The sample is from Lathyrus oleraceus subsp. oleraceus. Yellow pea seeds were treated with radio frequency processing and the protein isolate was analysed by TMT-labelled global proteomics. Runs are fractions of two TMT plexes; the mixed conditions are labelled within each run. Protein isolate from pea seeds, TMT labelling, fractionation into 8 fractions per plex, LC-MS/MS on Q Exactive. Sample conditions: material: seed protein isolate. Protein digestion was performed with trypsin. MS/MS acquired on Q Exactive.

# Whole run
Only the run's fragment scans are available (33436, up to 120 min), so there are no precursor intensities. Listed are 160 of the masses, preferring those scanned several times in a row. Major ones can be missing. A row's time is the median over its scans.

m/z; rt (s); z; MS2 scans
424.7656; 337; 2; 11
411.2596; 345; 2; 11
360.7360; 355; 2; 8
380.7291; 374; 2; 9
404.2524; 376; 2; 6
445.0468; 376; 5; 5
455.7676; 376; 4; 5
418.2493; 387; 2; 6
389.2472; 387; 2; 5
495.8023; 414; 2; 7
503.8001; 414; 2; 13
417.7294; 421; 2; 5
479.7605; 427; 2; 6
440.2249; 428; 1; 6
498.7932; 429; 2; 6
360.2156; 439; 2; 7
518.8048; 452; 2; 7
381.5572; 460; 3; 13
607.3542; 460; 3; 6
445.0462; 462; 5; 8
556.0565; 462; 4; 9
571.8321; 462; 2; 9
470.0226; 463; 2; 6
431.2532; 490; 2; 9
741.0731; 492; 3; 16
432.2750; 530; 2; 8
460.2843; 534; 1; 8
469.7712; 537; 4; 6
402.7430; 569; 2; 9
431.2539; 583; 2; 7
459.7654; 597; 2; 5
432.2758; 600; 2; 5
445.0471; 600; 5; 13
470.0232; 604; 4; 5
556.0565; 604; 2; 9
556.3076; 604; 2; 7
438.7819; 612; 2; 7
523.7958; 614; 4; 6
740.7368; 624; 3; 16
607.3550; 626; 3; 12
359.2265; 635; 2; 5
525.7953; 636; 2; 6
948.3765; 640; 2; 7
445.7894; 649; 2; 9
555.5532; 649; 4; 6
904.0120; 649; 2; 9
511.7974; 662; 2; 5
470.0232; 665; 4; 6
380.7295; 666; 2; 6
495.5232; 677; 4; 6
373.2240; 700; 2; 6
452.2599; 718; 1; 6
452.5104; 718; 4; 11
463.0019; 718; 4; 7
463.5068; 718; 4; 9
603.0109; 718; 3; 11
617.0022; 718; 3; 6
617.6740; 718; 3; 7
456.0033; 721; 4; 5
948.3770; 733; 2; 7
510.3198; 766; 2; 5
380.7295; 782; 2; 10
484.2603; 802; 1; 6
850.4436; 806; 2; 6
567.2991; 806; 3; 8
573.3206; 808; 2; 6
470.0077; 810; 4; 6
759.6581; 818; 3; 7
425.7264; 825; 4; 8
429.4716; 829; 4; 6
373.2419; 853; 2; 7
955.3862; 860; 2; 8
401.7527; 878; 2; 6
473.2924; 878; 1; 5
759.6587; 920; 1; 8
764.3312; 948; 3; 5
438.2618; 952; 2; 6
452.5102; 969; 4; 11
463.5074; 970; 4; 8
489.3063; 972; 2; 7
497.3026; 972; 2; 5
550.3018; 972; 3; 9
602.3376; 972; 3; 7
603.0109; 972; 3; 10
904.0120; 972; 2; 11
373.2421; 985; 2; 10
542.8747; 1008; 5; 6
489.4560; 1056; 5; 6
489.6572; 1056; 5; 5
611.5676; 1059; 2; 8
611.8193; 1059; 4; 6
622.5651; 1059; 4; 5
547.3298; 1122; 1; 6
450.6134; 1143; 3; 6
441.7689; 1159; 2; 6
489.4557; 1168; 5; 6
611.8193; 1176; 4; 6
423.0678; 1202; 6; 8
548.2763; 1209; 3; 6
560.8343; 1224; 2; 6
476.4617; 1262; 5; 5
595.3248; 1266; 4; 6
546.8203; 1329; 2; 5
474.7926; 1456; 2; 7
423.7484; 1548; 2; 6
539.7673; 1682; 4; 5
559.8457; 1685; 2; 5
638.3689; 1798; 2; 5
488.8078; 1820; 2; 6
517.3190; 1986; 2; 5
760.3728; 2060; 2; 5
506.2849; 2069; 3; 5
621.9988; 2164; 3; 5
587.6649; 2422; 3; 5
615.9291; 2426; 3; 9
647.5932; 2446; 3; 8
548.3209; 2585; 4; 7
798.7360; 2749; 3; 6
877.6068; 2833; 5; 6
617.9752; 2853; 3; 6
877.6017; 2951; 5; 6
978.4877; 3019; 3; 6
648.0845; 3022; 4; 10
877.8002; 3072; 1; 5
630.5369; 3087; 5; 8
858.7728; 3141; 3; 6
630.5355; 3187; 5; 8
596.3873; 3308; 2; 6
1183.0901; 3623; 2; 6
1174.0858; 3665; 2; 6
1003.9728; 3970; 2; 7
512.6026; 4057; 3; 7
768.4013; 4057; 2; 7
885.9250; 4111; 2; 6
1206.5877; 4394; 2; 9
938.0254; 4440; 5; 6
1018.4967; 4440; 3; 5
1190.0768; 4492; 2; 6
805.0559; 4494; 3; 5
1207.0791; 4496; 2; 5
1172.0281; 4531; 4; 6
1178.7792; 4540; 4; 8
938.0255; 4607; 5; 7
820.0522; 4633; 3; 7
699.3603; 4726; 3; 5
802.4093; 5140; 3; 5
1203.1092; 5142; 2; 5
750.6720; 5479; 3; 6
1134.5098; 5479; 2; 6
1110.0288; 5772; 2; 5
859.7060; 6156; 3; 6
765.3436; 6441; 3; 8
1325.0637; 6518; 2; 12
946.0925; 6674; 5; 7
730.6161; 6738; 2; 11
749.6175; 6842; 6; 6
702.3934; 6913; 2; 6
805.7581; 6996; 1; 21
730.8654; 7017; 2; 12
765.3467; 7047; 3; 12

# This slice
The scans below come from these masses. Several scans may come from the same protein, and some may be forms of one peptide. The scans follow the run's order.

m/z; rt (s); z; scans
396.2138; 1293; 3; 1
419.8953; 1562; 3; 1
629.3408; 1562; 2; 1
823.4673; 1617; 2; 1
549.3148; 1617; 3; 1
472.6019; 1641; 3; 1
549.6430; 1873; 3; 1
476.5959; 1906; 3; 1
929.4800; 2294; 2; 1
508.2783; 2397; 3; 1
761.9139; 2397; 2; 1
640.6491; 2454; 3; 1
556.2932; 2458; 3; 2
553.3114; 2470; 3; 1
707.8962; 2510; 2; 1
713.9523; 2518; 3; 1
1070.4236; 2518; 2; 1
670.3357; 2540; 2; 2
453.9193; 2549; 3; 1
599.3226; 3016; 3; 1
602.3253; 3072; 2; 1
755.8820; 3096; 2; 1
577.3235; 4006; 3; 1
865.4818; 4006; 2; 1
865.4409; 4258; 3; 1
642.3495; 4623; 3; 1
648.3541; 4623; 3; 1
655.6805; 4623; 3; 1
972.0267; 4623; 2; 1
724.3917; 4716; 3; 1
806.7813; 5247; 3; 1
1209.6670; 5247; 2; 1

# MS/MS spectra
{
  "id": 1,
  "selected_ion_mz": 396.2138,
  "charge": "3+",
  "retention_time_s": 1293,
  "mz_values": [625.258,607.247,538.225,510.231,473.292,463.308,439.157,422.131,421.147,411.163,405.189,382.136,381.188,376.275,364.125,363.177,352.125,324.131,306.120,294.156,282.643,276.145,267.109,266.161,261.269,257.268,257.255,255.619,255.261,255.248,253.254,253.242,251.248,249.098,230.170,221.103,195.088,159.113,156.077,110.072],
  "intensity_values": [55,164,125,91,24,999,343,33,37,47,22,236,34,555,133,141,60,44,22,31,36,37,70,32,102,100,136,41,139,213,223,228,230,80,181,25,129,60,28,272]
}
Best candidate: DEHGVSVSK[TMT6plex]
Confidence: almost certain, 99%
Source protein: Annexin (KIW84_056064, A0A9D4WX61)
Fragment ions:
- 110.072: imm(H)
- 195.088: HG internal
- 230.170: cleaved tag
- 249.098: EH-H2O internal
- 267.109: EH internal
- 294.156: HGV internal
- 306.120: EHG-H2O internal
- 324.131: EHG internal
- 364.125: b3-H2O
- 376.275: y1
- 381.188: HGVS internal
- 382.136: b3
- 411.163: a4
- 421.147: b4-H2O
- 439.157: b4
- 463.308: y2
- 510.231: a5
- 538.225: b5
- 607.247: b6-H2O
- 625.258: b6

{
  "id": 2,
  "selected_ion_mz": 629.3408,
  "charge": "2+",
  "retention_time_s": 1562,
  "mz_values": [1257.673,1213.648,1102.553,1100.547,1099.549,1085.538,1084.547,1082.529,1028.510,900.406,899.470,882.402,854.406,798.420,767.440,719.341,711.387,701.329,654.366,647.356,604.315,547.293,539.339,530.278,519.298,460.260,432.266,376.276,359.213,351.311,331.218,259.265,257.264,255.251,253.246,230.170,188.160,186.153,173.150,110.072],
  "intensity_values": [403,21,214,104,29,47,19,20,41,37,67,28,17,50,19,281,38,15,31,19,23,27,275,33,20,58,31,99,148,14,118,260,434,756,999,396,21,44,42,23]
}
Best candidate: [TMT6plex]-ETSGDYK[TMT6plex]
Confidence: almost certain, 99%
Source protein: Annexin (KIW84_056064, A0A9D4WX61)
Fragment ions:
- 230.170: cleaved tag
- 331.218: a1
- 359.213: b1
- 376.276: y1
- 432.266: a2
- 460.260: b2
- 519.298: a3
- 539.339: y2
- 547.293: b3
- 604.315: b4
- 654.366: y3
- 701.329: b5-H2O
- 711.387: y4
- 719.341: b5
- 798.420: y5
- 854.406: a6
- 882.402: b6
- 899.470: y6
- 1257.673: parent

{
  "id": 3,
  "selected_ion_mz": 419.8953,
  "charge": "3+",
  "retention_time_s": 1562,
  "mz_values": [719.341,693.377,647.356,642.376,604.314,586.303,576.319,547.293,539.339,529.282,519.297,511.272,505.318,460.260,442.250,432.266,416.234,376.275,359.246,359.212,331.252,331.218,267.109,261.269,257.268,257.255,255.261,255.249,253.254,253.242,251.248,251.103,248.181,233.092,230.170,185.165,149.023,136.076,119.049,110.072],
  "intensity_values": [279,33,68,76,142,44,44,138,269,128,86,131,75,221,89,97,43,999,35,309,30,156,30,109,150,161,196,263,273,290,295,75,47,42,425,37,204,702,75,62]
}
Same neutral mass as scan 2, in a different charge state and at about the same time. Shared peaks include that scan's b1, b2, b3, b4, b5, y1 and y2.
Best candidate: [TMT6plex]-ETSGDYK[TMT6plex]
Confidence: almost certain, 99%
Source protein: Annexin (KIW84_056064, A0A9D4WX61)
Fragment ions:
- 136.076: imm(Y)
- 230.170: cleaved tag
- 331.218: a1
- 359.212: b1
- 359.246: y1-NH3
- 376.275: y1
- 432.266: a2
- 442.250: b2-H2O
- 460.260: b2
- 519.297: a3
- 529.282: b3-H2O
- 539.339: y2
- 547.293: b3
- 576.319: a4
- 586.303: b4-H2O
- 604.314: b4
- 693.377: y4-H2O
- 719.341: b5

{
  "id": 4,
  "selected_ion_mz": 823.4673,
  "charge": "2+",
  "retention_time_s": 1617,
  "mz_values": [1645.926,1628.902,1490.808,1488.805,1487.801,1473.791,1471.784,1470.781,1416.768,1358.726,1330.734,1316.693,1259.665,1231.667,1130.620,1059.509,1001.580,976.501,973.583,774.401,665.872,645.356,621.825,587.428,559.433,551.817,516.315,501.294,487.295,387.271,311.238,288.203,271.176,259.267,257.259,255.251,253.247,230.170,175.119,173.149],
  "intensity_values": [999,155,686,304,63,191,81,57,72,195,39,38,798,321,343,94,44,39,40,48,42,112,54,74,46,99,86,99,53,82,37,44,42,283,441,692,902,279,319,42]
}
Best candidate: [TMT6plex]-K[TMT6plex]GNNEEEVIR
Confidence: almost certain, 99%
Source protein: Annexin (KIW84_056064, A0A9D4WX61)
Fragment ions:
- 175.119: y1
- 230.170: cleaved tag
- 271.176: y2-NH3
- 288.203: y2
- 387.271: y3
- 501.294: b5++
- 516.315: y4
- 559.433: a1
- 587.428: b1
- 621.825: b7-NH3++
- 645.356: y5
- 774.401: y6
- 973.583: a5
- 1001.580: b5
- 1059.509: y9
- 1130.620: b6
- 1231.667: a7
- 1259.665: b7
- 1330.734: a8
- 1358.726: b8
- 1645.926: parent

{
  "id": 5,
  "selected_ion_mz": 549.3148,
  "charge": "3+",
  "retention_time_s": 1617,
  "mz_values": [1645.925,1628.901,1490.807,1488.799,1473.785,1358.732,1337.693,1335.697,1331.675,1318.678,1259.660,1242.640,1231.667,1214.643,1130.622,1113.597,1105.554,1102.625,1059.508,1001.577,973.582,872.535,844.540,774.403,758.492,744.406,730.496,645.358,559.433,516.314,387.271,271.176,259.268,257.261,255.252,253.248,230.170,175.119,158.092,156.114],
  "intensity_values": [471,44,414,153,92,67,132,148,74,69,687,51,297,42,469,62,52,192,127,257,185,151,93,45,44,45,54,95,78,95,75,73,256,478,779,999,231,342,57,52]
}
The same neutral mass as scan 4, at another charge and at about the same time. Shared peaks include scan 4's b7, b8, y1, y3, y4, y5, y6 and y9.
Best candidate: [TMT6plex]-K[TMT6plex]GNNEEEVIR
Confidence: almost certain, 99%
Source protein: Annexin (KIW84_056064, A0A9D4WX61)
Fragment ions:
- 158.092: y1-NH3
- 175.119: y1
- 230.170: cleaved tag
- 271.176: y2-NH3
- 387.271: y3
- 516.314: y4
- 559.433: a1
- 645.358: y5
- 730.496: a3
- 758.492: b3
- 774.403: y6
- 844.540: a4
- 872.535: b4
- 973.582: a5
- 1001.577: b5
- 1059.508: y9
- 1102.625: a6
- 1113.597: b6-NH3
- 1130.622: b6
- 1231.667: a7
- 1242.640: b7-NH3
- 1259.660: b7
- 1358.732: b8
- 1645.925: parent

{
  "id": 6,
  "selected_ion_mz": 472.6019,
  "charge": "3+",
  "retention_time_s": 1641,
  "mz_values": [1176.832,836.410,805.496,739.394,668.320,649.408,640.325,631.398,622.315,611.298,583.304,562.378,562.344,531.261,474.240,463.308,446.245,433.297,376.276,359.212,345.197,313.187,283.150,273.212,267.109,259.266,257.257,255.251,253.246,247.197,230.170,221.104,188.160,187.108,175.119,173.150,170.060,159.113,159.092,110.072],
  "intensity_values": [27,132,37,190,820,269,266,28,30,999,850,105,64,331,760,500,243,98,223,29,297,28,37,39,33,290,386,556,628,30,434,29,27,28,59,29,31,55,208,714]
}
Against scan 1, the neutral mass is about 229.16 Da heavier. Shared peaks include that scan's y1 and y2. Shifted by that mass: that scan's b3 to 611.298, b4 to 668.320.
Best candidate: [TMT6plex]-DEHGVSVSK[TMT6plex]
Confidence: almost certain, 99%
Source protein: Annexin (KIW84_056064, A0A9D4WX61)
Fragment ions:
- 110.072: imm(H)
- 159.113: VS-CO internal
- 187.108: VS internal
- 230.170: cleaved tag
- 267.109: EH internal
- 345.197: b1
- 376.276: y1
- 446.245: a2
- 463.308: y2
- 474.240: b2
- 562.378: y3
- 583.304: a3
- 611.298: b3
- 631.398: y4-H2O
- 640.325: a4
- 649.408: y4
- 668.320: b4
- 805.496: y6
- 836.410: b6-H2O

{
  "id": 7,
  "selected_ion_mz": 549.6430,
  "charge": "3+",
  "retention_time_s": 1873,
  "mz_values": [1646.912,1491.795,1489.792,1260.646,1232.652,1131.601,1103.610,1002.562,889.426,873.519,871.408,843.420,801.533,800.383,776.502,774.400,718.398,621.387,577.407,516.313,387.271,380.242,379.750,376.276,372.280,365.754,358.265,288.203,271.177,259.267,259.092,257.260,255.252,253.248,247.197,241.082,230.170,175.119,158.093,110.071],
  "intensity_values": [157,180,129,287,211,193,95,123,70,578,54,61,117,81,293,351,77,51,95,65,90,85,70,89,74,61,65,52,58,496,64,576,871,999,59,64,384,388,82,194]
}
Relative to scan 5, the neutral mass is about 0.98 Da heavier. Shared peaks include scan 5's y1, y3, y4 and y6. Shifted by that mass: that scan's b4 to 873.519, b5 to 1002.562, b6 to 1131.601, b7 to 1260.646.
Best candidate: [TMT6plex]-K[TMT6plex]GNN[Deamidated]EEEVIR
Confidence: almost certain, 98%
Source protein: Annexin (KIW84_056064, A0A9D4WX61)
Fragment ions:
- 158.093: y1-NH3
- 175.119: y1
- 230.170: cleaved tag
- 271.177: y2-NH3
- 288.203: y2
- 379.750: b3++
- 387.271: y3
- 516.313: y4
- 774.400: y6
- 871.408: y7-H2O
- 873.519: b4
- 889.426: y7
- 1002.562: b5
- 1103.610: a6
- 1131.601: b6
- 1232.652: a7
- 1260.646: b7
- 1646.912: parent

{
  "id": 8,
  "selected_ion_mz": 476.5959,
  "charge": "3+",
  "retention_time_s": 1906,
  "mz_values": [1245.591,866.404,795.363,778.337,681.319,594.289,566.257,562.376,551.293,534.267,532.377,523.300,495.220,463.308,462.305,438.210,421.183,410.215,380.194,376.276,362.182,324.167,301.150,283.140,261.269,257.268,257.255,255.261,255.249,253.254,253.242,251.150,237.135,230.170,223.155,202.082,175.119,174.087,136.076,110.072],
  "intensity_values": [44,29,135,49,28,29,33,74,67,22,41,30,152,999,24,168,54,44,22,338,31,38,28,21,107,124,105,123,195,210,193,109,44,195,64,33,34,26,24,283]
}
Best candidate: NSVHLEDAVSK[TMT6plex]
Confidence: almost certain, 99%
Source protein: Annexin (KIW84_056064, A0A9D4WX61)
Fragment ions:
- 110.072: imm(H)
- 174.087: a2
- 202.082: b2
- 223.155: y2-H2O++
- 230.170: cleaved tag
- 237.135: VH internal
- 251.150: HL internal
- 283.140: b3-H2O
- 301.150: b3
- 324.167: SVH internal
- 362.182: HLE-H2O internal
- 376.276: y1
- 380.194: HLE internal
- 410.215: a4
- 421.183: b4-NH3
- 438.210: b4
- 463.308: y2
- 495.220: HLED internal
- 523.300: a5
- 534.267: b5-NH3
- 551.293: b5
- 562.376: y3
- 778.337: b7-NH3
- 795.363: b7
- 866.404: b8

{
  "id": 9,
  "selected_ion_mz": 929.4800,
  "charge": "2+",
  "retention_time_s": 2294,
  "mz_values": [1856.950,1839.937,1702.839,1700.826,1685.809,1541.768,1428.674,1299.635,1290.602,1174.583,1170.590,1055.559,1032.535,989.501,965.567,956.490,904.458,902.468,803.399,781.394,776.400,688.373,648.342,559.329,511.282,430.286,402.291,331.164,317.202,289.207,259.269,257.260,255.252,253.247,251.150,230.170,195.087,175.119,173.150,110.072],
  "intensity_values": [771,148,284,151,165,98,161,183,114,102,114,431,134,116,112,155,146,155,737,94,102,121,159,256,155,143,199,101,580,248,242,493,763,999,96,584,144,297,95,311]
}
Best candidate: [TMT6plex]-SIEEDVSANTTGHLR
Confidence: almost certain, 99%
Source protein: Annexin (KIW84_056064, A0A9D4WX61)
Fragment ions:
- 110.072: imm(H)
- 175.119: y1
- 195.087: GH internal
- 230.170: cleaved tag
- 251.150: HL internal
- 289.207: a1
- 317.202: b1
- 402.291: a2
- 430.286: b2
- 559.329: b3
- 688.373: b4
- 781.394: y7-NH3
- 803.399: b5
- 902.468: b6
- 956.490: y9
- 989.501: b7
- 1055.559: y10
- 1170.590: y11
- 1174.583: b9
- 1299.635: y12
- 1428.674: y13
- 1541.768: y14

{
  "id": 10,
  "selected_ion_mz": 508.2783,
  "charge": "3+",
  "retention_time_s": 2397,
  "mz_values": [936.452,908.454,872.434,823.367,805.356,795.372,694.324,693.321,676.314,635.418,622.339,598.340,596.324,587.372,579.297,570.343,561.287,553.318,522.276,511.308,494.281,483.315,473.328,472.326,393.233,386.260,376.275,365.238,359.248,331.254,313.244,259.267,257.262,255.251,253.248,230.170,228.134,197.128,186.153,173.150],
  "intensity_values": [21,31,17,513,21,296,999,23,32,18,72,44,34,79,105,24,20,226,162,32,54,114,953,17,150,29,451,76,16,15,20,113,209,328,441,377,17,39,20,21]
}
Best candidate: [TMT6plex]-YEGDEINPK[TMT6plex]
Confidence: almost certain, 99%
Source protein: Annexin (KIW84_056064, A0A9D4WX61)
Fragment ions:
- 228.134: IN internal
- 230.170: cleaved tag
- 359.248: y1-NH3
- 365.238: a1
- 376.275: y1
- 393.233: b1
- 473.328: y2
- 494.281: a2
- 522.276: b2
- 561.287: b3-H2O
- 570.343: y3-NH3
- 579.297: b3
- 587.372: y3
- 676.314: b4-H2O
- 694.324: b4
- 795.372: a5
- 805.356: b5-H2O
- 823.367: b5
- 908.454: a6
- 936.452: b6

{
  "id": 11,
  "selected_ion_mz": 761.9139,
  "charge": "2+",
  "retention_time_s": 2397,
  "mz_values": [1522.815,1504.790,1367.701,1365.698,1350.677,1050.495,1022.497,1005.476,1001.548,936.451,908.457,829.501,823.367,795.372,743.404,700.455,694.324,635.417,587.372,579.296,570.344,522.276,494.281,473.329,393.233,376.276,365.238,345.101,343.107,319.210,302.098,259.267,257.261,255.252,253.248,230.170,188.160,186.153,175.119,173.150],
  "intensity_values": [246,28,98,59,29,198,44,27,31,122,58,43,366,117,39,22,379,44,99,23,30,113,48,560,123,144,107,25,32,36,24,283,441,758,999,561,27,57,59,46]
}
Same neutral mass as scan 10, at another charge and at about the same time. Recurring here: that scan's b2, b3, b4, b5, b6, y1, y2 and y3.
Best candidate: [TMT6plex]-YEGDEINPK[TMT6plex]
Confidence: almost certain, 99%
Source protein: Annexin (KIW84_056064, A0A9D4WX61)
Fragment ions:
- 230.170: cleaved tag
- 302.098: EGD internal
- 365.238: a1
- 376.276: y1
- 393.233: b1
- 473.329: y2
- 494.281: a2
- 522.276: b2
- 570.344: y3-NH3
- 579.296: b3
- 587.372: y3
- 694.324: b4
- 700.455: y4
- 795.372: a5
- 823.367: b5
- 829.501: y5
- 908.457: a6
- 936.451: b6
- 1001.548: y7
- 1022.497: a7
- 1050.495: b7
- 1522.815: parent

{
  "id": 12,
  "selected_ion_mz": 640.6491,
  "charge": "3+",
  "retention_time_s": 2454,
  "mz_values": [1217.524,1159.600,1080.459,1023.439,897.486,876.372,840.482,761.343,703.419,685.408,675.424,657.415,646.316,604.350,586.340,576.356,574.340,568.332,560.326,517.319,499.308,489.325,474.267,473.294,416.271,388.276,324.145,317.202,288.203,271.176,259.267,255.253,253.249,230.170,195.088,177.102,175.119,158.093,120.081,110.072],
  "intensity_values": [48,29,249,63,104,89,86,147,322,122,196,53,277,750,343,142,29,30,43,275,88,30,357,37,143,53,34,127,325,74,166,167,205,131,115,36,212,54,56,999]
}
Best candidate: [TMT6plex]-SVTSVHGFDDGDGEIR
Confidence: almost certain, 99%
Source protein: Abscisic acid receptor pyl1 (KIW84_023948, A0A9D5BCH6)
Fragment ions:
- 110.072: imm(H)
- 120.081: imm(F)
- 158.093: y1-NH3
- 175.119: y1
- 195.088: HG internal
- 230.170: cleaved tag
- 271.176: y2-NH3
- 288.203: y2
- 317.202: b1
- 388.276: a2
- 416.271: b2
- 474.267: y4
- 489.325: a3
- 499.308: b3-H2O
- 517.319: b3
- 576.356: a4
- 586.340: b4-H2O
- 604.350: b4
- 646.316: y6
- 675.424: a5
- 685.408: b5-H2O
- 703.419: b5
- 761.343: y7
- 840.482: b6
- 876.372: y8
- 1023.439: y9
- 1080.459: y10
- 1159.600: b9
- 1217.524: y11

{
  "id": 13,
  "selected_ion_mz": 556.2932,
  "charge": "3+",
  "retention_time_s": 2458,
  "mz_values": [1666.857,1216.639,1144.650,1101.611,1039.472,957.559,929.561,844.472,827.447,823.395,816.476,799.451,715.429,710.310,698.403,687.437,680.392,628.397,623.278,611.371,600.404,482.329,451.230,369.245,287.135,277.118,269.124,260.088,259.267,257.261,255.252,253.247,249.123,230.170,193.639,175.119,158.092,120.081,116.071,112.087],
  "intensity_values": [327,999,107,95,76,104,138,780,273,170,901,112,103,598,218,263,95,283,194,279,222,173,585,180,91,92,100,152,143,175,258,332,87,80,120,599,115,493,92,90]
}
Best candidate: [TMT6plex]-RLESEISGDFER
Confidence: more likely than not, 80%
Could also be: [TMT6plex]-RLESELSGDFER (less likely, 20%)
Source protein: Annexin (KIW84_056064, A0A9D4WX61)
Fragment ions, assuming the first:
- 112.087: imm(R-NH3)
- 120.081: imm(F)
- 158.092: y1-NH3
- 175.119: y1
- 193.639: b1++
- 230.170: cleaved tag
- 249.123: FE-CO internal
- 260.088: SGD internal
- 277.118: FE internal
- 287.135: y2-NH3
- 451.230: y3
- 482.329: b2-NH3
- 600.404: a3
- 611.371: b3-NH3
- 623.278: y5
- 628.397: b3
- 687.437: a4
- 698.403: b4-NH3
- 710.310: y6
- 715.429: b4
- 816.476: a5
- 823.395: y7
- 827.447: b5-NH3
- 844.472: b5
- 929.561: a6
- 957.559: b6
- 1039.472: y9
- 1101.611: b8
- 1216.639: b9
- 1666.857: parent

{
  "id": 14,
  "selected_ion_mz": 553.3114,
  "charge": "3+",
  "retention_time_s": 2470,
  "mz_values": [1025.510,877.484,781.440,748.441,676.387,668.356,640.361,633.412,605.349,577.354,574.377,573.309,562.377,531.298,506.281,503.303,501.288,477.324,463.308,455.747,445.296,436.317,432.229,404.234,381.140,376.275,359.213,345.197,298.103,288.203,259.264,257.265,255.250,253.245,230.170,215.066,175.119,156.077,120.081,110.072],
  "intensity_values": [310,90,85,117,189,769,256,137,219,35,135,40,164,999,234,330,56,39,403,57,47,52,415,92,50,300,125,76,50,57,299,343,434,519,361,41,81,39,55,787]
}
Against scan 8, this peptide measures about 230.15 Da heavier. Shared peaks include scan 8's y1, y2 and y3. Shifted by that mass: that scan's b2 to 432.229, b3 to 531.298, b4 to 668.356, b5 to 781.440, b7 to 1025.510.
Best candidate: [TMT6plex]-N[Deamidated]SVHLEDAVSK[TMT6plex]
Confidence: almost certain, 99%
Source protein: Annexin (KIW84_056064, A0A9D4WX61)
Fragment ions:
- 110.072: imm(H)
- 230.170: cleaved tag
- 345.197: b1
- 376.275: y1
- 404.234: a2
- 432.229: b2
- 445.296: y2-H2O
- 455.747: b6++
- 463.308: y2
- 503.303: a3
- 531.298: b3
- 562.377: y3
- 633.412: y4
- 640.361: a4
- 668.356: b4
- 748.441: y5
- 781.440: b5
- 877.484: y6
- 1025.510: b7

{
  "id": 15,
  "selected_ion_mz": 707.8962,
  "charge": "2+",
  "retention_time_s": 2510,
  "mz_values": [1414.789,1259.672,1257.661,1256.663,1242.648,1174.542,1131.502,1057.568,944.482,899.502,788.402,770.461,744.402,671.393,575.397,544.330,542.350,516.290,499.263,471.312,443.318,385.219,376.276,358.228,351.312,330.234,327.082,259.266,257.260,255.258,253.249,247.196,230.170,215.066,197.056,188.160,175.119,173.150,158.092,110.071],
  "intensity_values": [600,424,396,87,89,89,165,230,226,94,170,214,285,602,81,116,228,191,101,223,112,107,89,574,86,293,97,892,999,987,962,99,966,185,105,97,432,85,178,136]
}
Best candidate: [TMT6plex]-QIAEVENNLR
Confidence: almost certain, 99%
Source protein: Prefoldin subunit 1 (KIW84_044848, A0A9D4XLA0)
Fragment ions:
- 158.092: y1-NH3
- 175.119: y1
- 230.170: cleaved tag
- 330.234: a1
- 358.228: b1
- 385.219: y3-NH3
- 443.318: a2
- 471.312: b2
- 499.263: y4-NH3
- 516.290: y4
- 542.350: b3
- 671.393: b4
- 744.402: y6
- 770.461: b5
- 899.502: b6
- 944.482: y8
- 1057.568: y9
- 1414.789: parent

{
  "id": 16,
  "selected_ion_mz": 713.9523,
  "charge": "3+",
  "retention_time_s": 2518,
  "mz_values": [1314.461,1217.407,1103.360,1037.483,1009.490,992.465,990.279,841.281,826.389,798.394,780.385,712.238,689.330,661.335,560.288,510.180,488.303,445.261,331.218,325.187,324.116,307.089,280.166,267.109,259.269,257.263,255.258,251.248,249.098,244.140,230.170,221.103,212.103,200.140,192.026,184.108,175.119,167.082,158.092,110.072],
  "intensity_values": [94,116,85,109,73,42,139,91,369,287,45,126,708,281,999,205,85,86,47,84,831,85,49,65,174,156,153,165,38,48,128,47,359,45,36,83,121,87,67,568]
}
Best candidate: [+229.1629]-TNDEHPNLC[+45.9877]ESDADC[+45.9877]R
Confidence: highly likely, 90%
Source protein: Albumin-1 A (P62926)
Fragment ions:
- 110.072: imm(H)
- 158.092: y1-NH3
- 175.119: y1
- 184.108: PN-CO internal
- 212.103: PN internal
- 230.170: cleaved tag
- 249.098: EH-H2O internal
- 267.109: EH internal
- 307.089: y2-NH3
- 324.116: y2
- 325.187: PNL internal
- 331.218: b1
- 445.261: b2
- 510.180: y4
- 560.288: b3
- 661.335: a4
- 689.330: b4
- 712.238: y6
- 798.394: a5
- 826.389: b5
- 841.281: y7
- 990.279: y8
- 1009.490: a7
- 1037.483: b7
- 1103.360: y9
- 1217.407: y10
- 1314.461: y11

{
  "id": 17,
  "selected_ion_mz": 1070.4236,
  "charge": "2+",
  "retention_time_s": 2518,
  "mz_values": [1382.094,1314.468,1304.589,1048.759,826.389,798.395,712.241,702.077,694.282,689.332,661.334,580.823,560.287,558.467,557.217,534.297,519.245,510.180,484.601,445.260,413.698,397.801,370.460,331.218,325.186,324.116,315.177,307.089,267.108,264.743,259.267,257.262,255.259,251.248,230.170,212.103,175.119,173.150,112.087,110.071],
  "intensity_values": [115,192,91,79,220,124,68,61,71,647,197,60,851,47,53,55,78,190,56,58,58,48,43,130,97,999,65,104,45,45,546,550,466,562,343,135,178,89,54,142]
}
Same neutral mass as scan 16, in a different charge state and at about the same time. Recurring here: scan 16's b3, b4, b5, y1, y2, y4, y6 and y11.
Best candidate: [+229.1629]-TNDEHPNLC[+45.9877]ESDADC[+45.9877]R
Confidence: highly likely, 90%
Source protein: Albumin-1 A (P62926)
Fragment ions:
- 110.071: imm(H)
- 112.087: imm(R-NH3)
- 175.119: y1
- 212.103: PN internal
- 230.170: cleaved tag
- 267.108: EH internal
- 307.089: y2-NH3
- 324.116: y2
- 325.186: PNL internal
- 331.218: b1
- 445.260: b2
- 510.180: y4
- 560.287: b3
- 661.334: a4
- 689.332: b4
- 712.241: y6
- 798.395: a5
- 826.389: b5
- 1314.468: y11

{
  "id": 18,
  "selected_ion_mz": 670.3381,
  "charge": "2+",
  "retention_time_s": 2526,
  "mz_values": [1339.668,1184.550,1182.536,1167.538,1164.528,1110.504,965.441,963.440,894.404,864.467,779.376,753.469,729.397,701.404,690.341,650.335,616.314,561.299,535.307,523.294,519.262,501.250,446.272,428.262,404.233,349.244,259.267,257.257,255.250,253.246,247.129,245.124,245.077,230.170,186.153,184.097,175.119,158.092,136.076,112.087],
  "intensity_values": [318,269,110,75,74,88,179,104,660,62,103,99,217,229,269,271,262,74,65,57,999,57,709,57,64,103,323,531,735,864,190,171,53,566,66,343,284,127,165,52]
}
Best candidate: [TMT6plex]-FGTDEDALSR
Confidence: almost certain, 99%
Source protein: Annexin (KIW84_056064, A0A9D4WX61)
Fragment ions:
- 112.087: imm(R-NH3)
- 158.092: y1-NH3
- 175.119: y1
- 230.170: cleaved tag
- 245.124: y2-NH3
- 349.244: a1
- 428.262: y4-H2O
- 446.272: y4
- 535.307: b3
- 561.299: y5
- 650.335: b4
- 690.341: y6
- 779.376: b5
- 894.404: b6
- 963.440: y9
- 965.441: b7
- 1339.668: parent

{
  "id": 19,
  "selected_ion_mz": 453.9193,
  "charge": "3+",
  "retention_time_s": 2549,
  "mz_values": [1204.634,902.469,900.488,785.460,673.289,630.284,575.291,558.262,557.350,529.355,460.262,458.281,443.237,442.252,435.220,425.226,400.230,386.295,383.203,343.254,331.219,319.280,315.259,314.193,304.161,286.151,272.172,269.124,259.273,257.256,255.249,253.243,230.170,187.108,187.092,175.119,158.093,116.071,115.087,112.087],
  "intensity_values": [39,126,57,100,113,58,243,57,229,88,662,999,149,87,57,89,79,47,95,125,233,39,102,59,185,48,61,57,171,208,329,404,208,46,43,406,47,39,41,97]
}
Best candidate: [TMT6plex]-LDVLDDERR
Confidence: almost certain, 99%
Source protein: Abscisic acid receptor pyl1 (KIW84_023948, A0A9D5BCH6)
Fragment ions:
- 112.087: imm(R-NH3)
- 158.093: y1-NH3
- 175.119: y1
- 230.170: cleaved tag
- 286.151: ER internal
- 314.193: y2-NH3
- 315.259: a1
- 331.219: y2
- 343.254: b1
- 442.252: y3-H2O
- 443.237: y3-NH3
- 458.281: b2
- 460.262: y3
- 529.355: a3
- 557.350: b3
- 558.262: y4-NH3
- 575.291: y4
- 673.289: y5-NH3
- 785.460: b5
- 900.488: b6
- 902.469: y7

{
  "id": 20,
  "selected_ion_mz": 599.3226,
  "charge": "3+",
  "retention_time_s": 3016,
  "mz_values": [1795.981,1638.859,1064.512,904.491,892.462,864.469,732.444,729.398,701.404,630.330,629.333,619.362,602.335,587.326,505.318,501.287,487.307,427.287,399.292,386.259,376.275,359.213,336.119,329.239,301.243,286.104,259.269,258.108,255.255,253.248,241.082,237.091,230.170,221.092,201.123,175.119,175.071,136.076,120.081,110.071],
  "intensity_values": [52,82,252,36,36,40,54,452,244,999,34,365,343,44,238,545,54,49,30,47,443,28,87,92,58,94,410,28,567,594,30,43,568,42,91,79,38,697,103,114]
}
Best candidate: [TMT6plex]-VGDEVYGDINEK[TMT6plex]
Confidence: almost certain, 99%
Source protein: Enoyl reductase (ER) domain-containing protein (KIW84_034988, A0A9D4XZV7)
Fragment ions:
- 136.076: imm(Y)
- 221.092: YG internal
- 230.170: cleaved tag
- 301.243: a1
- 329.239: b1
- 336.119: YGD internal
- 376.275: y1
- 386.259: b2
- 487.307: y2-H2O
- 501.287: b3
- 505.318: y2
- 602.335: y3-NH3
- 619.362: y3
- 630.330: b4
- 701.404: a5
- 729.398: b5
- 732.444: y4
- 864.469: a6
- 892.462: b6
- 904.491: y6
- 1064.512: b8

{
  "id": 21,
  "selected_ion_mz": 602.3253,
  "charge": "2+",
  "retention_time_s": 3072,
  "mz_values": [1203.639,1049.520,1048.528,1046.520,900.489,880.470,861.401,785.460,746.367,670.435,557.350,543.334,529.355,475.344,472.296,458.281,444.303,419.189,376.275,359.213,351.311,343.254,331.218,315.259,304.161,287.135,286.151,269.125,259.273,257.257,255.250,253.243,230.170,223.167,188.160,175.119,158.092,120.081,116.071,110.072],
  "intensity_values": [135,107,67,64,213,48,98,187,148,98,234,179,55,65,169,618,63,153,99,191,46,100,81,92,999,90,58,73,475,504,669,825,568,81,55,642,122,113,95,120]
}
Compared with scan 19, the neutral mass is about 156.10 Da lighter. The peaks in common include that scan's b1, b2, b3, b5, b6 and y1. Moved by the same mass: scan 19's y3 to 304.161 (y2 here), y4 to 419.189 (y3 here), y7 to 746.367 (y6 here).
Best candidate: [TMT6plex]-LDVLDDER
Confidence: almost certain, 99%
Source protein: Abscisic acid receptor pyl1 (KIW84_023948, A0A9D5BCH6)
Fragment ions:
- 158.092: y1-NH3
- 175.119: y1
- 230.170: cleaved tag
- 286.151: y2-H2O
- 287.135: y2-NH3
- 304.161: y2
- 315.259: a1
- 343.254: b1
- 419.189: y3
- 458.281: b2
- 529.355: a3
- 557.350: b3
- 670.435: b4
- 746.367: y6
- 785.460: b5
- 861.401: y7
- 900.489: b6
- 1203.639: parent

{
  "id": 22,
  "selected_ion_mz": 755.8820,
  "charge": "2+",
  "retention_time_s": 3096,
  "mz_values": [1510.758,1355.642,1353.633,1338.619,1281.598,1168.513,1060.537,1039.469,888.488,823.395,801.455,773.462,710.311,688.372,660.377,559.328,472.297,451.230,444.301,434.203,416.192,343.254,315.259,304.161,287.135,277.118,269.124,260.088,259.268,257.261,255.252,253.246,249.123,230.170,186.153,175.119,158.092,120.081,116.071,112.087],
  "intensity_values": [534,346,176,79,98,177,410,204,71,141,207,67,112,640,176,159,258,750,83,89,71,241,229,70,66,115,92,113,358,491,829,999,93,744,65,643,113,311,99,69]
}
Best candidate: [TMT6plex]-LESEISGDFER
Confidence: more likely than not, 80%
Could also be: [TMT6plex]-LESELSGDFER (less likely, 20%)
Source protein: Annexin (KIW84_056064, A0A9D4WX61)
Fragment ions, assuming the first:
- 112.087: imm(R-NH3)
- 120.081: imm(F)
- 158.092: y1-NH3
- 175.119: y1
- 230.170: cleaved tag
- 249.123: FE-CO internal
- 260.088: SGD internal
- 277.118: FE internal
- 287.135: y2-NH3
- 304.161: y2
- 315.259: a1
- 343.254: b1
- 434.203: y3-NH3
- 444.301: a2
- 451.230: y3
- 472.297: b2
- 559.328: b3
- 660.377: a4
- 688.372: b4
- 710.311: y6
- 773.462: a5
- 801.455: b5
- 823.395: y7
- 888.488: b6
- 1039.469: y9
- 1060.537: b8
- 1168.513: y10
- 1510.758: parent

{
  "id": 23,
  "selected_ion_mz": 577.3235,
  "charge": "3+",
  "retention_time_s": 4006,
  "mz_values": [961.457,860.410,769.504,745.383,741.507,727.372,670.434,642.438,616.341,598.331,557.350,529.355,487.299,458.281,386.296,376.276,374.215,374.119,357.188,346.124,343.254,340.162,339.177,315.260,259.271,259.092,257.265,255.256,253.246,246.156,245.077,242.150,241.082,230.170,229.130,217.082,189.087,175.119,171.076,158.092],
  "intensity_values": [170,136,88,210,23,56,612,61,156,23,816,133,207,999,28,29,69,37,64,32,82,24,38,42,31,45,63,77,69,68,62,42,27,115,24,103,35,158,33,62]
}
Best candidate: [TMT6plex]-IDVLVTDEELQAR
Confidence: almost certain, 99%
Source protein: dihydroxy-acid dehydratase (KIW84_014941, A0A9D5BNY2)
Fragment ions:
- 158.092: y1-NH3
- 175.119: y1
- 189.087: TD-CO internal
- 217.082: TD internal
- 229.130: y2-NH3
- 230.170: cleaved tag
- 241.082: EE-H2O internal
- 242.150: LQ internal
- 245.077: DE internal
- 246.156: y2
- 259.092: EE internal
- 315.260: a1
- 343.254: b1
- 346.124: TDE internal
- 357.188: y3-NH3
- 374.119: DEE internal
- 374.215: y3
- 458.281: b2
- 487.299: y4
- 529.355: a3
- 557.350: b3
- 598.331: y5-H2O
- 616.341: y5
- 642.438: a4
- 670.434: b4
- 727.372: y6-H2O
- 741.507: a5
- 745.383: y6
- 769.504: b5
- 860.410: y7
- 961.457: y8

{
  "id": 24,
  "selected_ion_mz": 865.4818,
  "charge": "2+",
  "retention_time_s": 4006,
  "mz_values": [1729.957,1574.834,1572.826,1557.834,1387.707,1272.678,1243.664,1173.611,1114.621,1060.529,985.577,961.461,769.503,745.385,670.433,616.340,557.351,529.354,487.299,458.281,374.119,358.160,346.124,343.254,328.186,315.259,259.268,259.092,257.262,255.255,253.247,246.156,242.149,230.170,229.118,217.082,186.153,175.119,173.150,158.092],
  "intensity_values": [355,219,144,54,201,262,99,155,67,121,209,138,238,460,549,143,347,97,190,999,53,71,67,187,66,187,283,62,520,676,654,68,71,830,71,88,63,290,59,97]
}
Same neutral mass as scan 23, in a different charge state and at about the same time. The peaks in common include that scan's b4, b5, y1, y2, y4, y5, y6 and y8.
Best candidate: [TMT6plex]-IDVLVTDEELQAR
Confidence: almost certain, 99%
Source protein: dihydroxy-acid dehydratase (KIW84_014941, A0A9D5BNY2)
Fragment ions:
- 158.092: y1-NH3
- 175.119: y1
- 217.082: TD internal
- 230.170: cleaved tag
- 242.149: LQ internal
- 246.156: y2
- 259.092: EE internal
- 315.259: a1
- 328.186: DVL internal
- 343.254: b1
- 346.124: TDE internal
- 374.119: DEE internal
- 458.281: b2
- 487.299: y4
- 529.354: a3
- 557.351: b3
- 616.340: y5
- 670.433: b4
- 745.385: y6
- 769.503: b5
- 961.461: y8
- 985.577: b7
- 1060.529: y9
- 1114.621: b8
- 1173.611: y10
- 1243.664: b9
- 1272.678: y11
- 1387.707: y12
- 1729.957: parent

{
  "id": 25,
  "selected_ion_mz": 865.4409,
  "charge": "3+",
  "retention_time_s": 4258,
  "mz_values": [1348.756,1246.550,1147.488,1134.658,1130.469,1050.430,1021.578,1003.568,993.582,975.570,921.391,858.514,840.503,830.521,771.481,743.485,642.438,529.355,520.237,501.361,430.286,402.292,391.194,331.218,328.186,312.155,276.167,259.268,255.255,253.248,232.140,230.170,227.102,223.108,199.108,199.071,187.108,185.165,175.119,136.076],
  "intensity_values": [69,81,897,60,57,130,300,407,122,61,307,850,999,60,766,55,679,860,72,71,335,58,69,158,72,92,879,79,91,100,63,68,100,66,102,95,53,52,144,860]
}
Best candidate: [TMT6plex]-TVVLESYIVDVPEGNTEEDTR
Confidence: almost certain, 99%
Source protein: Abscisic acid receptor pyl1 (KIW84_023948, A0A9D5BCH6)
Fragment ions:
- 136.076: imm(Y)
- 175.119: y1
- 199.108: PE-CO internal
- 227.102: PE internal
- 230.170: cleaved tag
- 276.167: y2
- 312.155: DVP internal
- 328.186: IVD internal
- 331.218: b1
- 391.194: y3
- 402.292: a2
- 430.286: b2
- 501.361: a3
- 520.237: y4
- 529.355: b3
- 642.438: b4
- 743.485: a5
- 771.481: b5
- 830.521: a6
- 840.503: b6-H2O
- 858.514: b6
- 921.391: y8
- 993.582: a7
- 1003.568: b7-H2O
- 1021.578: b7
- 1050.430: y9
- 1130.469: y10-NH3
- 1134.658: b8
- 1147.488: y10
- 1246.550: y11
- 1348.756: b10

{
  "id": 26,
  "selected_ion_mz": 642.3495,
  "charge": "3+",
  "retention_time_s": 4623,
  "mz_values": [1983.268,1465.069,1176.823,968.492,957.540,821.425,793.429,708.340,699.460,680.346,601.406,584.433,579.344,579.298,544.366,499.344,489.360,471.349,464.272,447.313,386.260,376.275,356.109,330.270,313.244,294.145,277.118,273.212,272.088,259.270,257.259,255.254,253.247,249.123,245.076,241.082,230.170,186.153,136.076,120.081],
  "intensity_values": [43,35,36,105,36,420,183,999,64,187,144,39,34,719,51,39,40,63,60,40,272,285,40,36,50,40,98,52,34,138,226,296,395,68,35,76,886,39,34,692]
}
Best candidate: [TMT6plex]-AYDELFEED[Dehydrated]LLK[TMT6plex]
Confidence: more likely than not, 75%
Source protein: Annexin (KIW84_056064, A0A9D4WX61), if the peptide is right
Fragment ions:
- 120.081: imm(F)
- 136.076: imm(Y)
- 230.170: cleaved tag
- 245.076: DE internal
- 249.123: FE-CO internal
- 273.212: a1
- 277.118: FE internal
- 356.109: EED[Dehydrated] internal
- 376.275: y1
- 464.272: b2
- 471.349: y2-H2O
- 489.360: y2
- 579.298: b3
- 584.433: y3-H2O
- 680.346: a4
- 699.460: y4
- 708.340: b4
- 793.429: a5
- 821.425: b5
- 957.540: y6
- 968.492: b6

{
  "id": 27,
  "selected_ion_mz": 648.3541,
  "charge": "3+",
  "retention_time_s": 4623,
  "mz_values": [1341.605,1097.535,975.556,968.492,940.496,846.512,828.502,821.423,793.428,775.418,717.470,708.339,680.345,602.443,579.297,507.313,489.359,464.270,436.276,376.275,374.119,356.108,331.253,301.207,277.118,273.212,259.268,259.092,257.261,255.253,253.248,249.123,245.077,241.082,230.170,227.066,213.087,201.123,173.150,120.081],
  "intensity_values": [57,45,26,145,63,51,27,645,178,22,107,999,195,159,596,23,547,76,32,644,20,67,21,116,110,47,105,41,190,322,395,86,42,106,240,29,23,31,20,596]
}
Best candidate: [TMT6plex]-AYDELFEEDLLK[TMT6plex]
Confidence: almost certain, 99%
Source protein: Annexin (KIW84_056064, A0A9D4WX61)
Fragment ions:
- 120.081: imm(F)
- 227.066: DE-H2O internal
- 230.170: cleaved tag
- 241.082: EE-H2O internal
- 245.077: DE internal
- 249.123: FE-CO internal
- 259.092: EE internal
- 273.212: a1
- 277.118: FE internal
- 301.207: b1
- 356.108: EED-H2O internal
- 374.119: EED internal
- 376.275: y1
- 436.276: a2
- 464.270: b2
- 489.359: y2
- 579.297: b3
- 602.443: y3
- 680.345: a4
- 708.339: b4
- 717.470: y4
- 793.428: a5
- 821.423: b5
- 828.502: y5-H2O
- 846.512: y5
- 940.496: a6
- 968.492: b6
- 975.556: y6
- 1097.535: b7
- 1341.605: b9

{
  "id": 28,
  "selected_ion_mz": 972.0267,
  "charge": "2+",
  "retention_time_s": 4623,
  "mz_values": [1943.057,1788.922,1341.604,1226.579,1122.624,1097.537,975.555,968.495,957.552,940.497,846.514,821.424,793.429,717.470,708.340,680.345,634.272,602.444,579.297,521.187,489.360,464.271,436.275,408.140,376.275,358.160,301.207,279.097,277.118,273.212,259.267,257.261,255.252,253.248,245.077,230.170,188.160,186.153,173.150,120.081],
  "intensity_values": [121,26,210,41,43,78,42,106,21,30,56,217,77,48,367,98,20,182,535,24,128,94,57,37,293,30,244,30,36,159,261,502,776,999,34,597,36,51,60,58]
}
Same neutral mass as scan 27, in a different charge state and at about the same time. Shared peaks include that scan's b7, b9, y1, y2, y3, y4, y5 and y6.
Best candidate: [TMT6plex]-AYDELFEEDLLK[TMT6plex]
Confidence: almost certain, 99%
Source protein: Annexin (KIW84_056064, A0A9D4WX61)
Fragment ions:
- 120.081: imm(F)
- 230.170: cleaved tag
- 245.077: DE internal
- 273.212: a1
- 277.118: FE internal
- 279.097: YD internal
- 301.207: b1
- 358.160: DEL internal
- 376.275: y1
- 408.140: YDE internal
- 436.275: a2
- 464.271: b2
- 489.360: y2
- 521.187: FEED internal
- 579.297: b3
- 602.444: y3
- 680.345: a4
- 708.340: b4
- 717.470: y4
- 793.429: a5
- 821.424: b5
- 846.514: y5
- 940.497: a6
- 957.552: y6-H2O
- 968.495: b6
- 975.555: y6
- 1097.537: b7
- 1122.624: y7
- 1226.579: b8
- 1341.604: b9

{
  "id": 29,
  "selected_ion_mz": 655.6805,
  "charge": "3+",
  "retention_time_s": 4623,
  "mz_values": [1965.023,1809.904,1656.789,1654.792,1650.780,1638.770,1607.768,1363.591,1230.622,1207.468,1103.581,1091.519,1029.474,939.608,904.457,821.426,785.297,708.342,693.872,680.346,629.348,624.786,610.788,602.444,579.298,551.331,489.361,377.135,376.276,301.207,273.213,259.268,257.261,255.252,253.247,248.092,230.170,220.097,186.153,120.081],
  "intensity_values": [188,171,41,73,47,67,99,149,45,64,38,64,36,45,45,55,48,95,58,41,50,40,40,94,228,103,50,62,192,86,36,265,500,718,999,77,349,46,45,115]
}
Relative to scan 27, the neutral mass is about 21.98 Da heavier. Shared peaks include scan 27's b1, b3, b4, b5, y1, y2 and y3. Shifted by that mass: that scan's b9 to 1363.591.
Best candidate: [TMT6plex]-AYDELFEEDLLK[TMT6plex] with a sodium ion in place of a proton (+21.982 Da) (unlocalised)
Confidence: highly likely, 90%
Source protein: Annexin (KIW84_056064, A0A9D4WX61)
Fragment ions:
- 120.081: imm(F)
- 230.170: cleaved tag
- 273.213: a1
- 301.207: b1
- 376.276: y1
- 489.361: y2
- 579.298: b3
- 602.444: y3
- 629.348: y8++
- 680.346: a4
- 693.872: y9++
- 708.342: b4
- 821.426: b5
- 1363.591: b9
- 1965.023: parent

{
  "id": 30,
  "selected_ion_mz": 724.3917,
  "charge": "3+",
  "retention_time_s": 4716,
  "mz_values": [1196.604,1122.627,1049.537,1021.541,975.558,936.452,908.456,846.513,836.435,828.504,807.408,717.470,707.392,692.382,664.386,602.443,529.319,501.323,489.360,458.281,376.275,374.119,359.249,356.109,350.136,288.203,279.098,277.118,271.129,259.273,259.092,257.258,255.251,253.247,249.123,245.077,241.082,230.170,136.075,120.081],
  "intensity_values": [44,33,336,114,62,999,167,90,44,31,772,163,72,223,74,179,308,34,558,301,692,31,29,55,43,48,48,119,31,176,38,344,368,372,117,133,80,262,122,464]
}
Compared with scan 27, this peptide measures about 228.11 Da heavier. Shared peaks include that scan's y1, y2, y3, y4, y5 and y6. Moved by the same mass: that scan's b1 to 529.319 (b2 here), b2 to 692.382 (b3 here), b3 to 807.408 (b4 here), b4 to 936.452 (b5 here), b5 to 1049.537 (b6 here).
Best candidate: [TMT6plex]-K[Succinyl]AYDELFEEDLLK[TMT6plex]
Confidence: highly likely, 90%
Source protein: Annexin (KIW84_056064, A0A9D4WX61)
Fragment ions:
- 120.081: imm(F)
- 136.075: imm(Y)
- 230.170: cleaved tag
- 241.082: EE-H2O internal
- 245.077: DE internal
- 249.123: FE-CO internal
- 259.092: EE internal
- 277.118: FE internal
- 279.098: YD internal
- 350.136: AYD internal
- 356.109: EED-H2O internal
- 359.249: y1-NH3
- 374.119: EED internal
- 376.275: y1
- 458.281: b1
- 489.360: y2
- 501.323: a2
- 529.319: b2
- 602.443: y3
- 664.386: a3
- 692.382: b3
- 717.470: y4
- 807.408: b4
- 828.504: y5-H2O
- 846.513: y5
- 908.456: a5
- 936.452: b5
- 975.558: y6
- 1021.541: a6
- 1049.537: b6
- 1122.627: y7
- 1196.604: b7

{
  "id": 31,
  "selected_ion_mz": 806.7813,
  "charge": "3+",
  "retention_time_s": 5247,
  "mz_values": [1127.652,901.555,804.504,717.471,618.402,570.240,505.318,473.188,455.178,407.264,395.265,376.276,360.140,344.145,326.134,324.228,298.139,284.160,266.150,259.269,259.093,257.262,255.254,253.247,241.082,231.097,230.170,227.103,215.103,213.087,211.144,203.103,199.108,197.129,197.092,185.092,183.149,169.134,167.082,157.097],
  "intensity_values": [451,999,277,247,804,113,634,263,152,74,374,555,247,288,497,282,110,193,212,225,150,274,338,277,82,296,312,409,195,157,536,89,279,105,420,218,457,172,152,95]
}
Best candidate: [Acetyl]-ATEEPIIAVEPVPEPSVLEK[TMT6plex]
Confidence: almost certain, 99%
Source protein: Histone H1 subtype 5 (His5, G8YZG9, Lathyrus oleraceus)
Fragment ions:
- 157.097: PS-CO internal
- 167.082: PS-H2O internal
- 169.134: PV-CO internal
- 183.149: PI-CO internal
- 185.092: PS internal
- 197.092: b2-H2O
- 197.129: PV internal
- 199.108: EP-CO internal
- 203.103: TE-CO internal
- 211.144: PI internal
- 213.087: TE-H2O internal
- 215.103: b2
- 227.103: EP internal
- 230.170: cleaved tag
- 231.097: TE internal
- 241.082: EE-H2O internal
- 259.093: EE internal
- 266.150: PSV-H2O internal
- 284.160: PSV internal
- 324.228: PII internal
- 326.134: b3-H2O
- 344.145: b3
- 360.140: TEE internal
- 376.276: y1
- 395.265: PIIA internal
- 455.178: b4-H2O
- 473.188: b4
- 505.318: y2
- 570.240: b5
- 618.402: y3
- 717.471: y4
- 804.504: y5
- 901.555: y6
- 1127.652: y8

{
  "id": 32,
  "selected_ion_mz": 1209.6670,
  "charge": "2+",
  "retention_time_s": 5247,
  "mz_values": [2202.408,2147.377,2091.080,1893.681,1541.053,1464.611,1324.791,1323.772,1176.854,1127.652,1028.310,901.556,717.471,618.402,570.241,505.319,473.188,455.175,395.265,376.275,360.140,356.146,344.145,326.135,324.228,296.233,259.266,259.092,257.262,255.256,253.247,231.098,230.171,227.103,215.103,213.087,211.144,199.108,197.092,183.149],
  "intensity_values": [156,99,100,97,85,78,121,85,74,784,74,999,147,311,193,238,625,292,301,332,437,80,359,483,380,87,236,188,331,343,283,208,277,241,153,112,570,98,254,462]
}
Same neutral mass as scan 31, at another charge and at about the same time. Shared peaks include scan 31's b4, b5, y1, y2, y3, y4, y6 and y8.
Best candidate: [Acetyl]-ATEEPIIAVEPVPEPSVLEK[TMT6plex]
Confidence: almost certain, 99%
Source protein: Histone H1 subtype 5 (His5, G8YZG9, Lathyrus oleraceus)
Fragment ions:
- 183.149: PI-CO internal
- 197.092: b2-H2O
- 199.108: EP-CO internal
- 211.144: PI internal
- 213.087: TE-H2O internal
- 215.103: b2
- 227.103: EP internal
- 230.171: cleaved tag
- 231.098: TE internal
- 259.092: EE internal
- 324.228: PII internal
- 326.135: b3-H2O
- 344.145: b3
- 356.146: EEP internal
- 360.140: TEE internal
- 376.275: y1
- 395.265: PIIA internal
- 455.175: b4-H2O
- 473.188: b4
- 505.319: y2
- 570.241: b5
- 618.402: y3
- 717.471: y4
- 901.556: y6
- 1127.652: y8
- 1323.772: y10

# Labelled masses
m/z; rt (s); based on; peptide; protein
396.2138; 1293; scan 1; DEHGVSVSK[TMT6plex]; Annexin (A0A9D4WX61)
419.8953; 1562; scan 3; [TMT6plex]-ETSGDYK[TMT6plex]; Annexin (A0A9D4WX61)
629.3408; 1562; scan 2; [TMT6plex]-ETSGDYK[TMT6plex]; Annexin (A0A9D4WX61)
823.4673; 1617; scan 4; [TMT6plex]-K[TMT6plex]GNNEEEVIR; Annexin (A0A9D4WX61)
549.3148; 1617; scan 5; [TMT6plex]-K[TMT6plex]GNNEEEVIR; Annexin (A0A9D4WX61)
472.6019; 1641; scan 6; [TMT6plex]-DEHGVSVSK[TMT6plex]; Annexin (A0A9D4WX61)
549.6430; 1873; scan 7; [TMT6plex]-K[TMT6plex]GNN[Deamidated]EEEVIR; Annexin (A0A9D4WX61)
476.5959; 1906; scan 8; NSVHLEDAVSK[TMT6plex]; Annexin (A0A9D4WX61)
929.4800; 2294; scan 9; [TMT6plex]-SIEEDVSANTTGHLR; Annexin (A0A9D4WX61)
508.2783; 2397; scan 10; [TMT6plex]-YEGDEINPK[TMT6plex]; Annexin (A0A9D4WX61)
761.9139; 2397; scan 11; [TMT6plex]-YEGDEINPK[TMT6plex]; Annexin (A0A9D4WX61)
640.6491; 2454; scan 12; [TMT6plex]-SVTSVHGFDDGDGEIR; Abscisic acid receptor pyl1 (A0A9D5BCH6)
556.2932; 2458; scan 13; [TMT6plex]-RLESEISGDFER (I or L uncertain); Annexin (A0A9D4WX61)
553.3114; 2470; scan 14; [TMT6plex]-N[Deamidated]SVHLEDAVSK[TMT6plex]; Annexin (A0A9D4WX61)
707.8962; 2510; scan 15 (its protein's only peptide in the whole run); [TMT6plex]-QIAEVENNLR; Prefoldin subunit 1 (A0A9D4XLA0) (rests on one peptide)
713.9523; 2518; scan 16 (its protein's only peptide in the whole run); [+229.1629]-TNDEHPNLC[+45.9877]ESDADC[+45.9877]R; Albumin-1 A (P62926) (rests on one peptide)
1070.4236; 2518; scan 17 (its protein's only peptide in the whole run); [+229.1629]-TNDEHPNLC[+45.9877]ESDADC[+45.9877]R; Albumin-1 A (P62926) (rests on one peptide)
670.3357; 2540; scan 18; [TMT6plex]-FGTDEDALSR; Annexin (A0A9D4WX61)
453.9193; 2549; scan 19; [TMT6plex]-LDVLDDERR; Abscisic acid receptor pyl1 (A0A9D5BCH6)
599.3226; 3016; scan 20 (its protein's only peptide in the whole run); [TMT6plex]-VGDEVYGDINEK[TMT6plex]; Enoyl reductase (ER) domain-containing protein (A0A9D4XZV7) (rests on one peptide)
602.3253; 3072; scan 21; [TMT6plex]-LDVLDDER; Abscisic acid receptor pyl1 (A0A9D5BCH6)
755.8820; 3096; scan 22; [TMT6plex]-LESEISGDFER (I or L uncertain); Annexin (A0A9D4WX61)
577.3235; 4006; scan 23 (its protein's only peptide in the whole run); [TMT6plex]-IDVLVTDEELQAR; dihydroxy-acid dehydratase (A0A9D5BNY2) (rests on one peptide)
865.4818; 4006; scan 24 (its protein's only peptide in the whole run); [TMT6plex]-IDVLVTDEELQAR; dihydroxy-acid dehydratase (A0A9D5BNY2) (rests on one peptide)
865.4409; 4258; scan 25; [TMT6plex]-TVVLESYIVDVPEGNTEEDTR; Abscisic acid receptor pyl1 (A0A9D5BCH6)
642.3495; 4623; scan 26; [TMT6plex]-AYDELFEED[Dehydrated]LLK[TMT6plex] (uncertain); Annexin (A0A9D4WX61), if the peptide is right
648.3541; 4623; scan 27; [TMT6plex]-AYDELFEEDLLK[TMT6plex]; Annexin (A0A9D4WX61)
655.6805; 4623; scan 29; [TMT6plex]-AYDELFEEDLLK[TMT6plex] plus a sodium ion in place of a proton (+21.982 Da), site not determined; Annexin (A0A9D4WX61)
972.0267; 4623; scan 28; [TMT6plex]-AYDELFEEDLLK[TMT6plex]; Annexin (A0A9D4WX61)
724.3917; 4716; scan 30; [TMT6plex]-K[Succinyl]AYDELFEEDLLK[TMT6plex]; Annexin (A0A9D4WX61)
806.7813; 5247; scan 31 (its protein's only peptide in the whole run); [Acetyl]-ATEEPIIAVEPVPEPSVLEK[TMT6plex]; His5 (rests on one peptide)
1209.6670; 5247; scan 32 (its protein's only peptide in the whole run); [Acetyl]-ATEEPIIAVEPVPEPSVLEK[TMT6plex]; His5 (rests on one peptide)

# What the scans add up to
- Scans 1, 2, 3, 4, 5, 6, 7, 8, 9, 10, 11, 13, 14, 18, 22, 27, 28, 29 and 30: 11 peptides of Annexin (KIW84_056064, A0A9D4WX61). These scans cover residues 50-74, 131-145, 157-165, 182-191, 210-218, 257-266 and 287-304 of its 315 residues. Scan 26 may belong here too.
- Scans 12, 19, 21 and 25: 4 peptides of Abscisic acid receptor pyl1 (KIW84_023948, A0A9D5BCH6). These scans cover residues 127-135 and 153-189 of its 219 residues.